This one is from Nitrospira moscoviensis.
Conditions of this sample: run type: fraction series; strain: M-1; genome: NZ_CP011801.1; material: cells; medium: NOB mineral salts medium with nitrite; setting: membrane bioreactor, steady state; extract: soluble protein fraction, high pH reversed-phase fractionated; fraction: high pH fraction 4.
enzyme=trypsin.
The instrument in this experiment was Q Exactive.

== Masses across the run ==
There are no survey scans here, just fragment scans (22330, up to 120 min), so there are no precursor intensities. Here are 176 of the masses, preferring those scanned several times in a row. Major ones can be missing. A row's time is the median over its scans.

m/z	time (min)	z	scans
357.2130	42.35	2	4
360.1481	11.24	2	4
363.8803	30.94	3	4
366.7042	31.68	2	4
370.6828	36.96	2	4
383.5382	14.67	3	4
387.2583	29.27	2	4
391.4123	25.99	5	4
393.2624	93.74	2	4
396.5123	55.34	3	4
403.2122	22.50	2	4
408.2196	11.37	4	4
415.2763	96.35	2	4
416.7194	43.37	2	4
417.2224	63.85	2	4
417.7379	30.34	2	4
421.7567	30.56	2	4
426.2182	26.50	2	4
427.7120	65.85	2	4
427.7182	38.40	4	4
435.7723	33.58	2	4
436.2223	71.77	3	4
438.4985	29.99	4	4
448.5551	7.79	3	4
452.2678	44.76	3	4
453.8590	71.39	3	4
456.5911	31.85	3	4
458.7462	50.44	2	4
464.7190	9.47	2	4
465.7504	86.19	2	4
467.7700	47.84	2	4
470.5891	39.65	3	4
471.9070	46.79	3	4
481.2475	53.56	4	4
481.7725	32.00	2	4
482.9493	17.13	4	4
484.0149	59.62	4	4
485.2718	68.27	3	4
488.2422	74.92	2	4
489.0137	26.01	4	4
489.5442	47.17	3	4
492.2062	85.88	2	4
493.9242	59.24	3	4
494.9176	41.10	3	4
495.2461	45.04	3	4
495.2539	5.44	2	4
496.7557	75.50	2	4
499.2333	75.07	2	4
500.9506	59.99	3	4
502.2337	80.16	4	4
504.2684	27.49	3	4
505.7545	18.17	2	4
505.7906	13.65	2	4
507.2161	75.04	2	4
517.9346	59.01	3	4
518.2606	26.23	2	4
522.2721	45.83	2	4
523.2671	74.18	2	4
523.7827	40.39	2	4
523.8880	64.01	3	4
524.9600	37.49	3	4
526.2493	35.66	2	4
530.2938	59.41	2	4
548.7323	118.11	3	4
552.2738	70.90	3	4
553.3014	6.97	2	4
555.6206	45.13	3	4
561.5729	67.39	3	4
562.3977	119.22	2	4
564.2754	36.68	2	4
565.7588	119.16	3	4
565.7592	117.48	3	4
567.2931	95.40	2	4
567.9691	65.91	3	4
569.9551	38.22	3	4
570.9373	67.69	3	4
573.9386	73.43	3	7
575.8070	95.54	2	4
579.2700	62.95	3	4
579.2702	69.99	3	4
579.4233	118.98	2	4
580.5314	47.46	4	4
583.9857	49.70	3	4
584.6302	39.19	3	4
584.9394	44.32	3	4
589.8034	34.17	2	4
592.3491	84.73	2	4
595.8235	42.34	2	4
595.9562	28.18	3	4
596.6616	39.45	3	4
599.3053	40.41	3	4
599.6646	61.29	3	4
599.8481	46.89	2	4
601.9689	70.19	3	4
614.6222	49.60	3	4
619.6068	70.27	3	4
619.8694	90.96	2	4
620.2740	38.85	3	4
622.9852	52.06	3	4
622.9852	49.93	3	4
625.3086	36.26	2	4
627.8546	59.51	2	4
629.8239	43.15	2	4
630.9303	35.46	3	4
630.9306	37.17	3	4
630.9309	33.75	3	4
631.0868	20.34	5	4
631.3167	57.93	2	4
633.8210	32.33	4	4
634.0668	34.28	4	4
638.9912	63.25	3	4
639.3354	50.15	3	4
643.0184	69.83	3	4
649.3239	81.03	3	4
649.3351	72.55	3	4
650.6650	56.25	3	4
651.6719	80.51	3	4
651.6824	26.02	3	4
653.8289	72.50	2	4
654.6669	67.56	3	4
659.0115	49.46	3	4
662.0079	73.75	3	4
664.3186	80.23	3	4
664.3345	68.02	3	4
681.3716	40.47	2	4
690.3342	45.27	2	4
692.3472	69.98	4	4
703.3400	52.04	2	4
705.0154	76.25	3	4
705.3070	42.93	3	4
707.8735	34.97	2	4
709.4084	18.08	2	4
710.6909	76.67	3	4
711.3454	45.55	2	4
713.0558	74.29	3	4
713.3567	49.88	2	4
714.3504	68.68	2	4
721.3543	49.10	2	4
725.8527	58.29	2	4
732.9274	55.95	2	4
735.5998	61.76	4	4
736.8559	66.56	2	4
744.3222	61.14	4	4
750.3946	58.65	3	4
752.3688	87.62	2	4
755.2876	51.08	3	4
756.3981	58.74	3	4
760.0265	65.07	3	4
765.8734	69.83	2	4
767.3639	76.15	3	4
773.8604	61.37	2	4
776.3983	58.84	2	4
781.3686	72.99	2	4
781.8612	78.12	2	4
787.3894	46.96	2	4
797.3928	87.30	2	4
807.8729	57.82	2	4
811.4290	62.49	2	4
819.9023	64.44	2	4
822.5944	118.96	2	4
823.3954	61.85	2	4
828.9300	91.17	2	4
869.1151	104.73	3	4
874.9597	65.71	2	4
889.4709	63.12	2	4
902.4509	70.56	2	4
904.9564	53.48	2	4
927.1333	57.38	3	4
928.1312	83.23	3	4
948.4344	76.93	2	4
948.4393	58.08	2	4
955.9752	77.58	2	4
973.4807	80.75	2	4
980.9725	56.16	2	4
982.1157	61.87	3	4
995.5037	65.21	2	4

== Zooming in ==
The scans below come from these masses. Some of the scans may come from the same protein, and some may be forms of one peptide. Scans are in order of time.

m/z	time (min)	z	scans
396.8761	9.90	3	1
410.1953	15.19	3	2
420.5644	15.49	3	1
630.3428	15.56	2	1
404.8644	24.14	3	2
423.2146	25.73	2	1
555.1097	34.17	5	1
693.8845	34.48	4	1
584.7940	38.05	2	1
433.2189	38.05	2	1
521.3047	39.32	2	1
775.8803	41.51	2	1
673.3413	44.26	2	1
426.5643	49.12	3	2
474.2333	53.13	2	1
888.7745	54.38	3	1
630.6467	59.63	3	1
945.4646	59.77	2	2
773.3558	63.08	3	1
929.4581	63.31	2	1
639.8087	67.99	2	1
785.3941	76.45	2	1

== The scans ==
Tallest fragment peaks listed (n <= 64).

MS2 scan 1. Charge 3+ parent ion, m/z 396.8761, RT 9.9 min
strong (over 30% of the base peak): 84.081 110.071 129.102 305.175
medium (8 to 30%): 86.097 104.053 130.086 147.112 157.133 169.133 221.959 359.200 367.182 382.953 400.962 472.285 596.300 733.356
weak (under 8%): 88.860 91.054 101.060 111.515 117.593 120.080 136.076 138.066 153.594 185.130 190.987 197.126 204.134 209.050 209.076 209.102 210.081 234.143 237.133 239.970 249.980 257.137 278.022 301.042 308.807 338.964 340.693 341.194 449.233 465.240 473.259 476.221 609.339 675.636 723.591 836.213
Fragment matches: 147.112 [y1] | 234.143 [y2] | 449.233 [y5] | 596.300 [y6] | 733.356 [y7] | 367.182 [y7 2+] | 465.240 [y9 2+] | 129.102 [y1-H2O] | 130.086 [y1-NH3] | 84.081 [Imm-K-NH3] | 104.053 [Imm-M] | 110.071 [Imm-H] | 120.080 [Imm-F]
Best candidate: MKPVHFAGSSK
How sure: 99%
Alternative assignments: n/a
Source protein: Phage-related protein (NITMOv2_4365, A0A0K2GIH4)

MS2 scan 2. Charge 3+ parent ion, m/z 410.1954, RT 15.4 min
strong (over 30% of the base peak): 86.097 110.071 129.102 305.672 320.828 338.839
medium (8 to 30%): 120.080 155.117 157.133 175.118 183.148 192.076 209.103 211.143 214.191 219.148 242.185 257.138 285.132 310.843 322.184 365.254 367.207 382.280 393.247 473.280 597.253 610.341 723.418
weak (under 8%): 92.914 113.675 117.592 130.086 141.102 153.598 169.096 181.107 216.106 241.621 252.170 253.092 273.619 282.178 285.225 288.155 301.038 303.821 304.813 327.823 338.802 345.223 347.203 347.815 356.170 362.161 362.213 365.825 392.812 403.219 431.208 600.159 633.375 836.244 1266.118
Fragment matches: 431.208 [y3] | 216.106 [y3 2+] | 273.619 [y4 2+] | 322.184 [b3] | 129.102 [y1-H2O] | 130.086 [y1-NH3] | 367.207 [y3-CH4SO] | 241.621 [y4-CH4SO 2+] | 157.133 [a2] | 356.170 [int AHF] | 86.097 [Imm-L/I] | 110.071 [Imm-H] | 120.080 [Imm-F]
Best candidate: LAHFVDDHM[Oxidation]K
How sure: 80%
Alternative assignments: n/a
Source protein: Cell division protein ZapA (NITMOv2_4172, A0A0K2GIV8), if the peptide is right

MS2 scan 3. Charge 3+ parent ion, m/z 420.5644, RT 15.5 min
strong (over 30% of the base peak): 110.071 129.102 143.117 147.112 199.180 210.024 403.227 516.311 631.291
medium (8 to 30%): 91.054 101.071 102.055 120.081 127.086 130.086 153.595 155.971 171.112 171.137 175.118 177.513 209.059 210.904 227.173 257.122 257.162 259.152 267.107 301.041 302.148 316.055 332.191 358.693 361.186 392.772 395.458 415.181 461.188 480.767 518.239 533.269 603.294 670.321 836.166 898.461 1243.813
Fragment matches: 147.112 [y1] | 332.191 [y3] | 403.227 [y4] | 516.311 [y5] | 480.767 [y9 2+] | 171.112 [b2] | 631.291 [b6] | 129.102 [y1-H2O] | 130.086 [y1-NH3] | 143.117 [a2] | 603.294 [a6] | 257.122 [int AGQ] | 461.188 [int EHGH] | 101.071 [Imm-Q] | 102.055 [Imm-E] | 110.071 [Imm-H]
Best candidate: GLEHGHILAGQK
How sure: 99%
Alternative assignments: n/a
Source protein: phenylalanine--tRNA ligase (pheT, A0A0K2G731)

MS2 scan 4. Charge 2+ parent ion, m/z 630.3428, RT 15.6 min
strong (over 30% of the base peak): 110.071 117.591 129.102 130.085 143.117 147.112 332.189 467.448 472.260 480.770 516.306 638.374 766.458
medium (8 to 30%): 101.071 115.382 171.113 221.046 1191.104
The same neutral mass as scan 3, in a different charge state and at about the same time. Recurring here: scan 3's b2, y1, y3, y5 and y9 2+.
Fragment matches: 147.112 [y1] | 332.189 [y3] | 516.306 [y5] | 766.458 [y7] | 480.770 [y9 2+] | 171.113 [b2] | 129.102 [y1-H2O] | 130.085 [y1-NH3] | 472.260 [y9-NH3 2+] | 143.117 [a2] | 101.071 [Imm-Q] | 110.071 [Imm-H]
Best candidate: GLEHGHILAGQK
How sure: 99%
Alternative assignments: n/a
Source protein: phenylalanine--tRNA ligase (pheT, A0A0K2G731)

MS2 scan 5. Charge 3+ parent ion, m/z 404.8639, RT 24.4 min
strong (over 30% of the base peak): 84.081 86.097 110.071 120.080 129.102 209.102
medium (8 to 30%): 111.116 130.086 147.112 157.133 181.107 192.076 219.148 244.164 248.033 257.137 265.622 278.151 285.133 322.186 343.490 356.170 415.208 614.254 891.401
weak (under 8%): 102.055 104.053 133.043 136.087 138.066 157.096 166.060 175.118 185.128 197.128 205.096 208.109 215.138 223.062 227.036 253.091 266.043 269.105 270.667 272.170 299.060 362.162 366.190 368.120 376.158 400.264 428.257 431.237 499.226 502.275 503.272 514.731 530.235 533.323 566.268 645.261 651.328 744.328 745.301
Fragment matches: 147.112 [y1] | 278.151 [y2] | 415.208 [y3] | 208.109 [y3 2+] | 530.235 [y4] | 265.622 [y4 2+] | 645.261 [y5] | 744.328 [y6] | 891.401 [y7] | 514.731 [y8 2+] | 343.490 [y8 3+] | 185.128 [b2] | 322.186 [b3] | 129.102 [y1-H2O] | 130.086 [y1-NH3] | 157.133 [a2] | 181.107 [int AH-CO] | 209.102 [int AH] | 253.091 [int DH] | 257.137 [int HF-CO] | 269.105 [int HM] | 285.133 [int HF] | 356.170 [int AHF] | 368.120 [int DDH] | 499.226 [int HFVD] | 84.081 [Imm-K-NH3] | 86.097 [Imm-L/I] | 104.053 [Imm-M] | 110.071 [Imm-H] | 120.080 [Imm-F]
Best candidate: LAHFVDDHMK
How sure: 99%
Alternative assignments: n/a
Source protein: Cell division protein ZapA (NITMOv2_4172, A0A0K2GIV8)

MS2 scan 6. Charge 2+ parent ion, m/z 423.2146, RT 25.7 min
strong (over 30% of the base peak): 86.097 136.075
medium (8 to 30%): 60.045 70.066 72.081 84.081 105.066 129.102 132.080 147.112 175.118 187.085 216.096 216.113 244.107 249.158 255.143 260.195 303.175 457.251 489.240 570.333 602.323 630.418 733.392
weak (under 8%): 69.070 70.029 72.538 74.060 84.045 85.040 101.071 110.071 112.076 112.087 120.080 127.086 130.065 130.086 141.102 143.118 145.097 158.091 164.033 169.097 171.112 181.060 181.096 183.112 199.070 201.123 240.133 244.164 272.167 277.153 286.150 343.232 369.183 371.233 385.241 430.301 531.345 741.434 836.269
Fragment matches: 175.118 [y1] | 303.175 [y2] | 489.240 [y4] | 602.323 [y5] | 244.107 [b2] | 158.091 [y1-NH3] | 286.150 [y2-NH3] | 216.113 [a2] | 84.045 [Imm-E-H2O] | 86.097 [Imm-L/I] | 101.071 [Imm-Q] | 112.087 [Imm-R-NH3]
Best candidate: GWIGEQR
How sure: 95%
Alternative assignments: n/a
Source protein: Uncharacterized protein (NITMOv2_1429, A0A0K2GA59)

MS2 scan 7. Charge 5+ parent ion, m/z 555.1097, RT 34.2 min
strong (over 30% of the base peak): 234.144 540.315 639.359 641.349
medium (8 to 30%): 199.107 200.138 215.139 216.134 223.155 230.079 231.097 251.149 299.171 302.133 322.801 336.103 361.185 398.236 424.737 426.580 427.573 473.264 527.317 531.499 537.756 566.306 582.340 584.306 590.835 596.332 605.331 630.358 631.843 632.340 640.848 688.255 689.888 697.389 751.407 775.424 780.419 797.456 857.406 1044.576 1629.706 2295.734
Fragment matches: 234.144 [y2] | 527.317 [y5] | 540.315 [y10 2+] | 590.835 [y11 2+] | 639.359 [y12 2+] | 426.580 [y12 3+] | 689.888 [y13 2+] | 199.107 [b2] | 398.236 [b4] | 584.306 [b6] | 780.419 [b8] | 605.331 [b12 2+] | 640.848 [b13 2+] | 427.573 [b13 3+] | 697.389 [b14 2+] | 216.134 [y2-H2O] | 630.358 [y12-H2O 2+] | 596.332 [b12-H2O 2+] | 631.843 [b13-H2O 2+] | 632.340 [b13-NH3 2+] | 200.138 [int AK] | 215.139 [int LT] | 231.097 [int TE] | 302.133 [int TEA] | 641.349 [b13 2+ isotope]
Best candidate: TPAKGEPVKTEAALTPTPRPTTPPVSK
How sure: 90%
Alternative assignments: n/a
Source protein: DNA polymerase III subunit gamma/tau (dnaX, A0A0K2G706)

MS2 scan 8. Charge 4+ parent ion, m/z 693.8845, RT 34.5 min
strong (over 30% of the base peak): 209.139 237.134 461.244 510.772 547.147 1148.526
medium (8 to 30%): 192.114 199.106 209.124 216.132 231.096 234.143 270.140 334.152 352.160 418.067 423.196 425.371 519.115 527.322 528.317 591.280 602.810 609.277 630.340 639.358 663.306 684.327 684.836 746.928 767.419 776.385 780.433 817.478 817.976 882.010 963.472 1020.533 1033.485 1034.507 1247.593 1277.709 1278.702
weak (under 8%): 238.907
Fragment matches: 234.143 [y2] | 527.322 [y5] | 1277.709 [y12] | 639.358 [y12 2+] | 817.478 [y16 2+] | 199.106 [b2] | 270.140 [b3] | 780.433 [b8] | 216.132 [y2-H2O] | 1278.702 [y25-NH3 2+] | 817.976 [y16 2+ isotope]
Best candidate: TPAKGEPVKTEAALTPTPRPTTPPVSK via the M+1 peak
How sure: 85%
Alternative assignments: n/a
Source protein: DNA polymerase III subunit gamma/tau (dnaX, A0A0K2G706)

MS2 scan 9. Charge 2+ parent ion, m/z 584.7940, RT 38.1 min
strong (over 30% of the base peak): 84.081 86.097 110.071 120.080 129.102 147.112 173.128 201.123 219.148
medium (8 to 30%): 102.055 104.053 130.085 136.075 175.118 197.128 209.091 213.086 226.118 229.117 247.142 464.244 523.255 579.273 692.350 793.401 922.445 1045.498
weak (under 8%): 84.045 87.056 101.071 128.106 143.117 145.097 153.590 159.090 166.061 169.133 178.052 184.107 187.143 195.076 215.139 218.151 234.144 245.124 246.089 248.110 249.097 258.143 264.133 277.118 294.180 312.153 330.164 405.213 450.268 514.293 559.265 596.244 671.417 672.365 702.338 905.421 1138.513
Fragment matches: 175.118 [y1] | 464.244 [y4] | 579.273 [y5] | 692.350 [y6] | 793.401 [y7] | 922.445 [y8] | 247.142 [b2] | 245.124 [y2-NH3] | 905.421 [y8-NH3] | 219.148 [a2] | 312.153 [int TLD-H2O] | 330.164 [int TLD] | 84.045 [Imm-E-H2O] | 86.097 [Imm-L/I] | 102.055 [Imm-E] | 120.080 [Imm-F]
Best candidate: VFETLDTTSR
How sure: 99%
Alternative assignments: n/a
Source protein: GTPase HflX (hflX, A0A0K2GCC3)

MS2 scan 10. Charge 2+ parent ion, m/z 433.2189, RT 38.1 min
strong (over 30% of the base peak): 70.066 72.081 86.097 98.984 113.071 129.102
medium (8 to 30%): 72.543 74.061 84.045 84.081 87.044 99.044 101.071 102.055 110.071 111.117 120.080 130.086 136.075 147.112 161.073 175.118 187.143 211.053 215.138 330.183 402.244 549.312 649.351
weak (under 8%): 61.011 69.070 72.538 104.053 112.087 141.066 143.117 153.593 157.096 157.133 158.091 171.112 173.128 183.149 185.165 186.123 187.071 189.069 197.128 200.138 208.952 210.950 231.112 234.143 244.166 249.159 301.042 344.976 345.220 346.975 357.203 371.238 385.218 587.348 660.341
Fragment matches: 175.118 [y1] | 345.220 [y3] | 402.244 [y4] | 549.312 [y5] | 189.069 [b2] | 158.091 [y1-NH3] | 385.218 [y4-NH3] | 660.341 [y6-NH3] | 161.073 [a2] | 84.045 [Imm-Q-NH3] | 86.097 [Imm-L/I] | 101.071 [Imm-Q] | 104.053 [Imm-M] | 112.087 [Imm-R-NH3] | 120.080 [Imm-F]
Best candidate: GMQFGGLR
How sure: 99%
Alternative assignments: n/a
Source protein: Aspartate carbamoyltransferase (pyrB, A0A0K2GFI1)

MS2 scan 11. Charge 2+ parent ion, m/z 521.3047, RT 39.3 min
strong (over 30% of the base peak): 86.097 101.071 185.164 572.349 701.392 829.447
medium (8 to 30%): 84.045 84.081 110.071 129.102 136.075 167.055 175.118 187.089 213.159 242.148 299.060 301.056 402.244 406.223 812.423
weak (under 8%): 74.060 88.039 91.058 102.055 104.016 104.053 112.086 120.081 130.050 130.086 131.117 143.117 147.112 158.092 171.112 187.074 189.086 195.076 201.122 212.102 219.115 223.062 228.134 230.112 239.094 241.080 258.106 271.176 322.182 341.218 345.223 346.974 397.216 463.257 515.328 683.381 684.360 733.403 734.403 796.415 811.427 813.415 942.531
Fragment matches: 175.118 [y1] | 345.223 [y3] | 402.244 [y4] | 515.328 [y5] | 572.349 [y6] | 701.392 [y7] | 829.447 [y8] | 942.531 [y9] | 213.159 [b2] | 341.218 [b3] | 158.092 [y1-NH3] | 271.176 [y2-NH3] | 683.381 [y7-H2O] | 684.360 [y7-NH3] | 812.423 [y8-NH3] | 406.223 [y8-H2O 2+] | 463.257 [y9-NH3 2+] | 185.164 [a2] | 143.117 [int GL-CO] | 171.112 [int GL] | 228.134 [int GLG] | 230.112 [int QE-CO] | 242.148 [int LQ] | 258.106 [int QE] | 84.045 [Imm-E-H2O] | 86.097 [Imm-L/I] | 101.071 [Imm-Q] | 102.055 [Imm-E] | 112.086 [Imm-R-NH3]
Best candidate: VLQEGLGGIR
How sure: 99%
Alternative assignments: n/a
Source protein: ABC transporter related protein (NITMOv2_3508, A0A0K2GG29)

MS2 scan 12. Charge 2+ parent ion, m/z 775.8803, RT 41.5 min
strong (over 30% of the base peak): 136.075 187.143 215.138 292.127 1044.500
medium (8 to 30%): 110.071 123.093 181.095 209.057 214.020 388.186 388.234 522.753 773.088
Fragment matches: 388.234 [y3] | 1044.500 [y8] | 522.753 [y8 2+] | 215.138 [b2] | 187.143 [a2] | 292.127 [int YQ] | 110.071 [Imm-H] | 136.075 [Imm-Y]
Best candidate: TLYQPYC[Carbamidomethyl]VHVNR via the M+1 peak
How sure: 70%
Alternative assignments: n/a
Source protein: ABC transporter related protein (NITMOv2_3508, A0A0K2GG29), if the peptide is right

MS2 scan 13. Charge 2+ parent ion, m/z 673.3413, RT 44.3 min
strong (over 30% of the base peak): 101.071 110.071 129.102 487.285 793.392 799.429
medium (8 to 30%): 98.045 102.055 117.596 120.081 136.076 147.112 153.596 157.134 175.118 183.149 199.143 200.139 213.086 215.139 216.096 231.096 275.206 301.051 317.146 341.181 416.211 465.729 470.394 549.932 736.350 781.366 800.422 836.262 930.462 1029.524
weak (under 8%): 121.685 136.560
Fragment matches: 175.118 [y1] | 799.429 [y7] | 930.462 [y8] | 1029.524 [y9] | 317.146 [b3] | 416.211 [b4] | 101.071 [Imm-Q] | 102.055 [Imm-E]
Best candidate: TSQVMPTPESLR
How sure: 90%
Alternative assignments: n/a
Source protein: Protein NO VEIN C-terminal domain-containing protein (NITMOv2_2043, A0A0K2GBY8)

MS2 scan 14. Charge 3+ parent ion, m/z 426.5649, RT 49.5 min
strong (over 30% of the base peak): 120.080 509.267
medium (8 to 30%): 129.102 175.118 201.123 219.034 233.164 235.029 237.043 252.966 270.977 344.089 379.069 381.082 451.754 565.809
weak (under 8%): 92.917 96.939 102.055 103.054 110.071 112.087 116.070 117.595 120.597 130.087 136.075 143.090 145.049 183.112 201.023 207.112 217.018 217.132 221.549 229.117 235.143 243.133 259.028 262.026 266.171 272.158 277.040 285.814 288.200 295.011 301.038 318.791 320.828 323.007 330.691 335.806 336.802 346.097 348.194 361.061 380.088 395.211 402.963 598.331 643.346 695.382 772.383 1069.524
Fragment matches: 175.118 [y1] | 266.171 [y4 2+] | 330.691 [y5 2+] | 395.211 [y6 2+] | 451.754 [y7 2+] | 509.267 [y8 2+] | 565.809 [y9 2+] | 643.346 [y5-NH3] | 233.164 [a2] | 348.194 [a3] | 183.112 [int TV-H2O] | 201.123 [int TV] | 229.117 [int LD] | 243.133 [int IE] | 102.055 [Imm-E] | 112.087 [Imm-R-NH3] | 120.080 [Imm-F]
Best candidate: FLDIEETVRR
How sure: 99%
Alternative assignments: n/a
Source protein: Orotidine 5'-phosphate decarboxylase (pyrF, A0A0K2GJ42)

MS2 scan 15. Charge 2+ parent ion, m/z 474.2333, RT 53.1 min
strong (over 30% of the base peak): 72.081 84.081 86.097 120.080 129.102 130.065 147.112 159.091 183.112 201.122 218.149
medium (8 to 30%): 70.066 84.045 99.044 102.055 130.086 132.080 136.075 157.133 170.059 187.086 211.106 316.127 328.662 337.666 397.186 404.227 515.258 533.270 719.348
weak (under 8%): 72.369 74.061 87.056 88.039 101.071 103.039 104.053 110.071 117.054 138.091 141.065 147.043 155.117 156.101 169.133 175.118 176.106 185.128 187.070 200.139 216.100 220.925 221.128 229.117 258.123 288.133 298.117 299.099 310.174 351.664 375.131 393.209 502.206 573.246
Fragment matches: 147.112 [y1] | 218.149 [y2] | 404.227 [y3] | 533.270 [y4] | 719.348 [y5] | 229.117 [b2] | 129.102 [y1-H2O] | 130.086 [y1-NH3] | 200.139 [y2-H2O] | 515.258 [y4-H2O] | 351.664 [y5-NH3 2+] | 211.106 [b2-H2O] | 397.186 [b3-H2O] | 102.055 [a1] | 201.122 [a2] | 258.123 [int WA] | 288.133 [int WE-CO] | 298.117 [int WE-H2O] | 316.127 [int WE] | 502.206 [int WEW] | 573.246 [int WEWA] | 72.081 [Imm-V] | 84.045 [Imm-E-H2O] | 84.081 [Imm-K-NH3] | 159.091 [Imm-W]
Best candidate: EVWEWAK
How sure: 99%
Alternative assignments: n/a
Source protein: Uncharacterized protein (NITMOv2_1737, A0A0K2GC16)

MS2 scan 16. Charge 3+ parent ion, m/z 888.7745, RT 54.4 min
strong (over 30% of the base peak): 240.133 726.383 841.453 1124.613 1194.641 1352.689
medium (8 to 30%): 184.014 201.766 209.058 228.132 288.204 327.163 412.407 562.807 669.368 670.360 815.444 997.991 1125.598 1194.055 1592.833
Fragment matches: 288.204 [y2] | 841.453 [y8] | 1124.613 [y11] | 562.807 [y11 2+] | 1352.689 [y13] | 228.132 [b2] | 670.360 [b6] | 669.368 [y6-H2O] | 327.163 [b6-NH3 2+]
Best candidate: VQQGKEPDDWKPMPSVGPGVNEIR via the M+1 peak
How sure: 90%
Alternative assignments: n/a
Source protein: Phage-related protein (NITMOv2_4365, A0A0K2GIH4)

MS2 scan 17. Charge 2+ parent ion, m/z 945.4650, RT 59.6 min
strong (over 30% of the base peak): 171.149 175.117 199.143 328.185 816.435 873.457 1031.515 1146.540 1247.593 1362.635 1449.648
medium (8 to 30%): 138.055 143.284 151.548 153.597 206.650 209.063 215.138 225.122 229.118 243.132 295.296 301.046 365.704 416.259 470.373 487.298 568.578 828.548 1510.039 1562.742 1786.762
Fragment matches: 175.117 [y1] | 416.259 [y3] | 487.298 [y4] | 816.435 [y7] | 873.457 [y8] | 1031.515 [y10] | 1146.540 [y11] | 1247.593 [y12] | 1362.635 [y13] | 1449.648 [y14] | 1562.742 [y15] | 199.143 [b2] | 328.185 [b3] | 171.149 [a2] | 215.138 [int EL-CO] | 225.122 [int EL-H2O] | 229.118 [int VE] | 243.132 [int EL]
Best candidate: VVELSDTDSAGPTMAQIR
How sure: 99%
Alternative assignments: n/a
Source protein: DNA polymerase III subunit gamma/tau (dnaX, A0A0K2G706)

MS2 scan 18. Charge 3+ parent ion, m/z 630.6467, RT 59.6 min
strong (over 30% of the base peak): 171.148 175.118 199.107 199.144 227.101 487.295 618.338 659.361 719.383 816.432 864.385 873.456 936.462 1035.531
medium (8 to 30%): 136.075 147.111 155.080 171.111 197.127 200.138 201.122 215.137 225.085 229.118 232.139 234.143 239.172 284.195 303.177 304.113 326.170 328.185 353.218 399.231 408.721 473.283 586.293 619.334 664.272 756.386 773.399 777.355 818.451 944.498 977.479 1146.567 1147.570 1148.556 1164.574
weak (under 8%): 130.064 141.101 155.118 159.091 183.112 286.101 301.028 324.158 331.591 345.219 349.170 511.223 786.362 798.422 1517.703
The same neutral mass as scan 17, at another charge and at about the same time. Recurring here: scan 17's b2, b3, y1, y4, y7 and y8.
Fragment matches: 175.118 [y1] | 487.295 [y4] | 618.338 [y5] | 719.383 [y6] | 816.432 [y7] | 408.721 [y7 2+] | 873.456 [y8] | 944.498 [y9] | 1146.567 [y11] | 199.144 [b2] | 328.185 [b3] | 399.231 [y3-NH3] | 798.422 [y7-H2O] | 171.148 [a2] | 286.101 [int SDT-H2O] | 304.113 [int SDT]
Best candidate: VVELSDTDSAGPTMAQIR
How sure: 99%
Alternative assignments: n/a
Source protein: DNA polymerase III subunit gamma/tau (dnaX, A0A0K2G706)
Probably co-isolated: IGLLSIGEEDSK/2 at m/z 630.84, with 147.111 [y1] | 171.111 [b2] | 234.143 [y2] | 284.195 [b3] | 349.170 [y3] | 664.272 [y6] | 777.355 [y7] | 977.479 [y9]

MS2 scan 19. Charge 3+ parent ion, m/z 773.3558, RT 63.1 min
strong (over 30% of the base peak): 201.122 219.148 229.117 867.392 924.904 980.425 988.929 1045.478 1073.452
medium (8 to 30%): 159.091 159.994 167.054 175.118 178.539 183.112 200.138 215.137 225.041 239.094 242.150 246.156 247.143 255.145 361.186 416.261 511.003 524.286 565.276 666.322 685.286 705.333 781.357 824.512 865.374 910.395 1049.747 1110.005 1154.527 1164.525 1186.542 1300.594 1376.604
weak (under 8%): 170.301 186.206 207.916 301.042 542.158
Fragment matches: 175.118 [y1] | 246.156 [y2] | 416.261 [y4] | 705.333 [y6] | 865.374 [y7] | 1164.525 [y9] | 1376.604 [y11] | 867.392 [y14 2+] | 924.904 [y15 2+] | 988.929 [y16 2+] | 1045.478 [y17 2+] | 1110.005 [y18 2+] | 229.117 [b2] | 1154.527 [b10] | 980.425 [b16 2+] | 201.122 [a2] | 242.150 [int LQ] | 159.091 [Imm-W]
Best candidate: VELQDSNRPDLWC[Carbamidomethyl]C[Carbamidomethyl]EGIAR
How sure: 99%
Alternative assignments: n/a
Source protein: phenylalanine--tRNA ligase (pheT, A0A0K2G731)
Probably co-isolated: FVNIYEDTATSMR/2 at m/z 773.86, with 247.143 [b2] | 361.186 [b3] | 565.276 [y5] | 666.322 [y6] | 910.395 [y8] | 1073.452 [y9] | 1186.542 [y10]

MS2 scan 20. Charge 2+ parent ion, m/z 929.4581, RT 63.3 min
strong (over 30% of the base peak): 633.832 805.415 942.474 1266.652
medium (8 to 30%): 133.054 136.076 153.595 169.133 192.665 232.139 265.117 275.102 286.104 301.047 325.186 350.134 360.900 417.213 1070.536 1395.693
Fragment matches: 232.139 [y2] | 805.415 [y7] | 942.474 [y8] | 1070.536 [y9] | 1266.652 [y11] | 633.832 [y11 2+] | 1395.693 [y12] | 350.134 [b3] | 275.102 [b2-H2O] | 265.117 [a2] | 325.186 [int PVQ] | 136.076 [Imm-Y]
Best candidate: EYGLEPVQHPSFLEGR
How sure: 90%
Alternative assignments: n/a
Source protein: phenylalanine--tRNA ligase (pheT, A0A0K2G731)

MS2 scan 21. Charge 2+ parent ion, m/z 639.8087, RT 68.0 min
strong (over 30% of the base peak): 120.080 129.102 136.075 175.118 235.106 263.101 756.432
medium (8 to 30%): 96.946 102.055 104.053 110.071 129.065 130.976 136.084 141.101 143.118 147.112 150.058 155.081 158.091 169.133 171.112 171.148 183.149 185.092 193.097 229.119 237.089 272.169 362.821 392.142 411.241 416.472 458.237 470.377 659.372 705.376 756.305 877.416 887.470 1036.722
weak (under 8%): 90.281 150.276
Fragment matches: 175.118 [y1] | 756.432 [y7] | 887.470 [y8] | 263.101 [b2] | 392.142 [b3] | 158.091 [y1-NH3] | 235.106 [a2] | 143.118 [int GL-CO] | 171.112 [int GL] | 185.092 [int PS] | 102.055 [Imm-E] | 104.053 [Imm-M] | 120.080 [Imm-F]
Best candidate: DFEMPSGLVQR
How sure: 99%
Alternative assignments: n/a
Source protein: Putative Penicillin-binding protein 1B (NITMOv2_4097, A0A0K2GI04)

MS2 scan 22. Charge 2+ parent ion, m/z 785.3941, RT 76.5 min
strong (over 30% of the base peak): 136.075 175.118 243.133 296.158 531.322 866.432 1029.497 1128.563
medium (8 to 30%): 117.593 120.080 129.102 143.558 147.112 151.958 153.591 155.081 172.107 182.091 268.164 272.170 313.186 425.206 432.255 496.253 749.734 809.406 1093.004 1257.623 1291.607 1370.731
Fragment matches: 175.118 [y1] | 432.255 [y4] | 531.322 [y5] | 809.406 [y7] | 866.432 [y8] | 1029.497 [y9] | 1128.563 [y10] | 313.186 [b3] | 182.091 [b2-H2O] | 296.158 [b3-NH3] | 425.206 [b4-NH3] | 172.107 [a2] | 243.133 [int LE] | 136.075 [Imm-Y]
Best candidate: QALEVYGYDVSIGR
How sure: 99%
Alternative assignments: n/a
Source protein: phenylalanine--tRNA ligase (pheT, A0A0K2G731)

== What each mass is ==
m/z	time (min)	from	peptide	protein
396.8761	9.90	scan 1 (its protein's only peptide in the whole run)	MKPVHFAGSSK	Phage-related protein (A0A0K2GIH4) (rests on one peptide)
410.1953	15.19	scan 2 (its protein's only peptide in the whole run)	LAHFVDDHM[Oxidation]K (uncertain)	Cell division protein ZapA (A0A0K2GIV8), if the peptide is right (rests on one peptide)
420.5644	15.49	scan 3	GLEHGHILAGQK	pheT
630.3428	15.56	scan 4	GLEHGHILAGQK	pheT
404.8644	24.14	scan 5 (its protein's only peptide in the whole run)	LAHFVDDHMK	Cell division protein ZapA (A0A0K2GIV8) (rests on one peptide)
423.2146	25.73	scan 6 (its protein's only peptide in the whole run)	GWIGEQR	Uncharacterized protein (A0A0K2GA59) (rests on one peptide)
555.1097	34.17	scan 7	TPAKGEPVKTEAALTPTPRPTTPPVSK	dnaX
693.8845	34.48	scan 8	TPAKGEPVKTEAALTPTPRPTTPPVSK via the M+1 peak	dnaX
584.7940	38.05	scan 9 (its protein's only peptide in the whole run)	VFETLDTTSR	hflX (rests on one peptide)
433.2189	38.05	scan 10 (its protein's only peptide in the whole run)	GMQFGGLR	pyrB (rests on one peptide)
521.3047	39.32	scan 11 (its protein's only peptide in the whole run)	VLQEGLGGIR	ABC transporter related protein (A0A0K2GG29) (rests on one peptide)
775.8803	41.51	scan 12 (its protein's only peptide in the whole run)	TLYQPYC[Carbamidomethyl]VHVNR via the M+1 peak (uncertain)	ABC transporter related protein (A0A0K2GG29), if the peptide is right (rests on one peptide)
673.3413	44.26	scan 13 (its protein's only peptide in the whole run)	TSQVMPTPESLR	Protein NO VEIN C-terminal domain-containing protein (A0A0K2GBY8) (rests on one peptide)
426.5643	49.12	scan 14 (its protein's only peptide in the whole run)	FLDIEETVRR	pyrF (rests on one peptide)
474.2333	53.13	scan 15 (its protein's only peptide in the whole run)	EVWEWAK	Uncharacterized protein (A0A0K2GC16) (rests on one peptide)
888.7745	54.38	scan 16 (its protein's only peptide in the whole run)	VQQGKEPDDWKPMPSVGPGVNEIR via the M+1 peak	Phage-related protein (A0A0K2GIH4) (rests on one peptide)
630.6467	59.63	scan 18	VVELSDTDSAGPTMAQIR	dnaX
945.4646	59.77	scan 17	VVELSDTDSAGPTMAQIR	dnaX
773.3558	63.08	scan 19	VELQDSNRPDLWC[Carbamidomethyl]C[Carbamidomethyl]EGIAR	pheT
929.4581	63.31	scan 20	EYGLEPVQHPSFLEGR	pheT
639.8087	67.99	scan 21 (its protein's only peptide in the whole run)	DFEMPSGLVQR	Putative Penicillin-binding protein 1B (A0A0K2GI04) (rests on one peptide)
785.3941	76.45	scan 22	QALEVYGYDVSIGR	pheT

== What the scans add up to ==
- Scans 1 and 16: 2 peptides of Phage-related protein (NITMOv2_4365, A0A0K2GIH4). These scans cover residues 1-11 and 32-55 of its 112 residues.
- Scans 3, 4, 19, 20 and 22: 4 peptides of phenylalanine--tRNA ligase (pheT, A0A0K2G731). These scans cover residues 51-69, 191-202, 315-328 and 510-525 of its 571 residues.
- Scans 7, 8, 17 and 18: 2 peptides of DNA polymerase III subunit gamma/tau (dnaX, A0A0K2G706). These scans cover residues 386-412 and 531-548 of its 592 residues.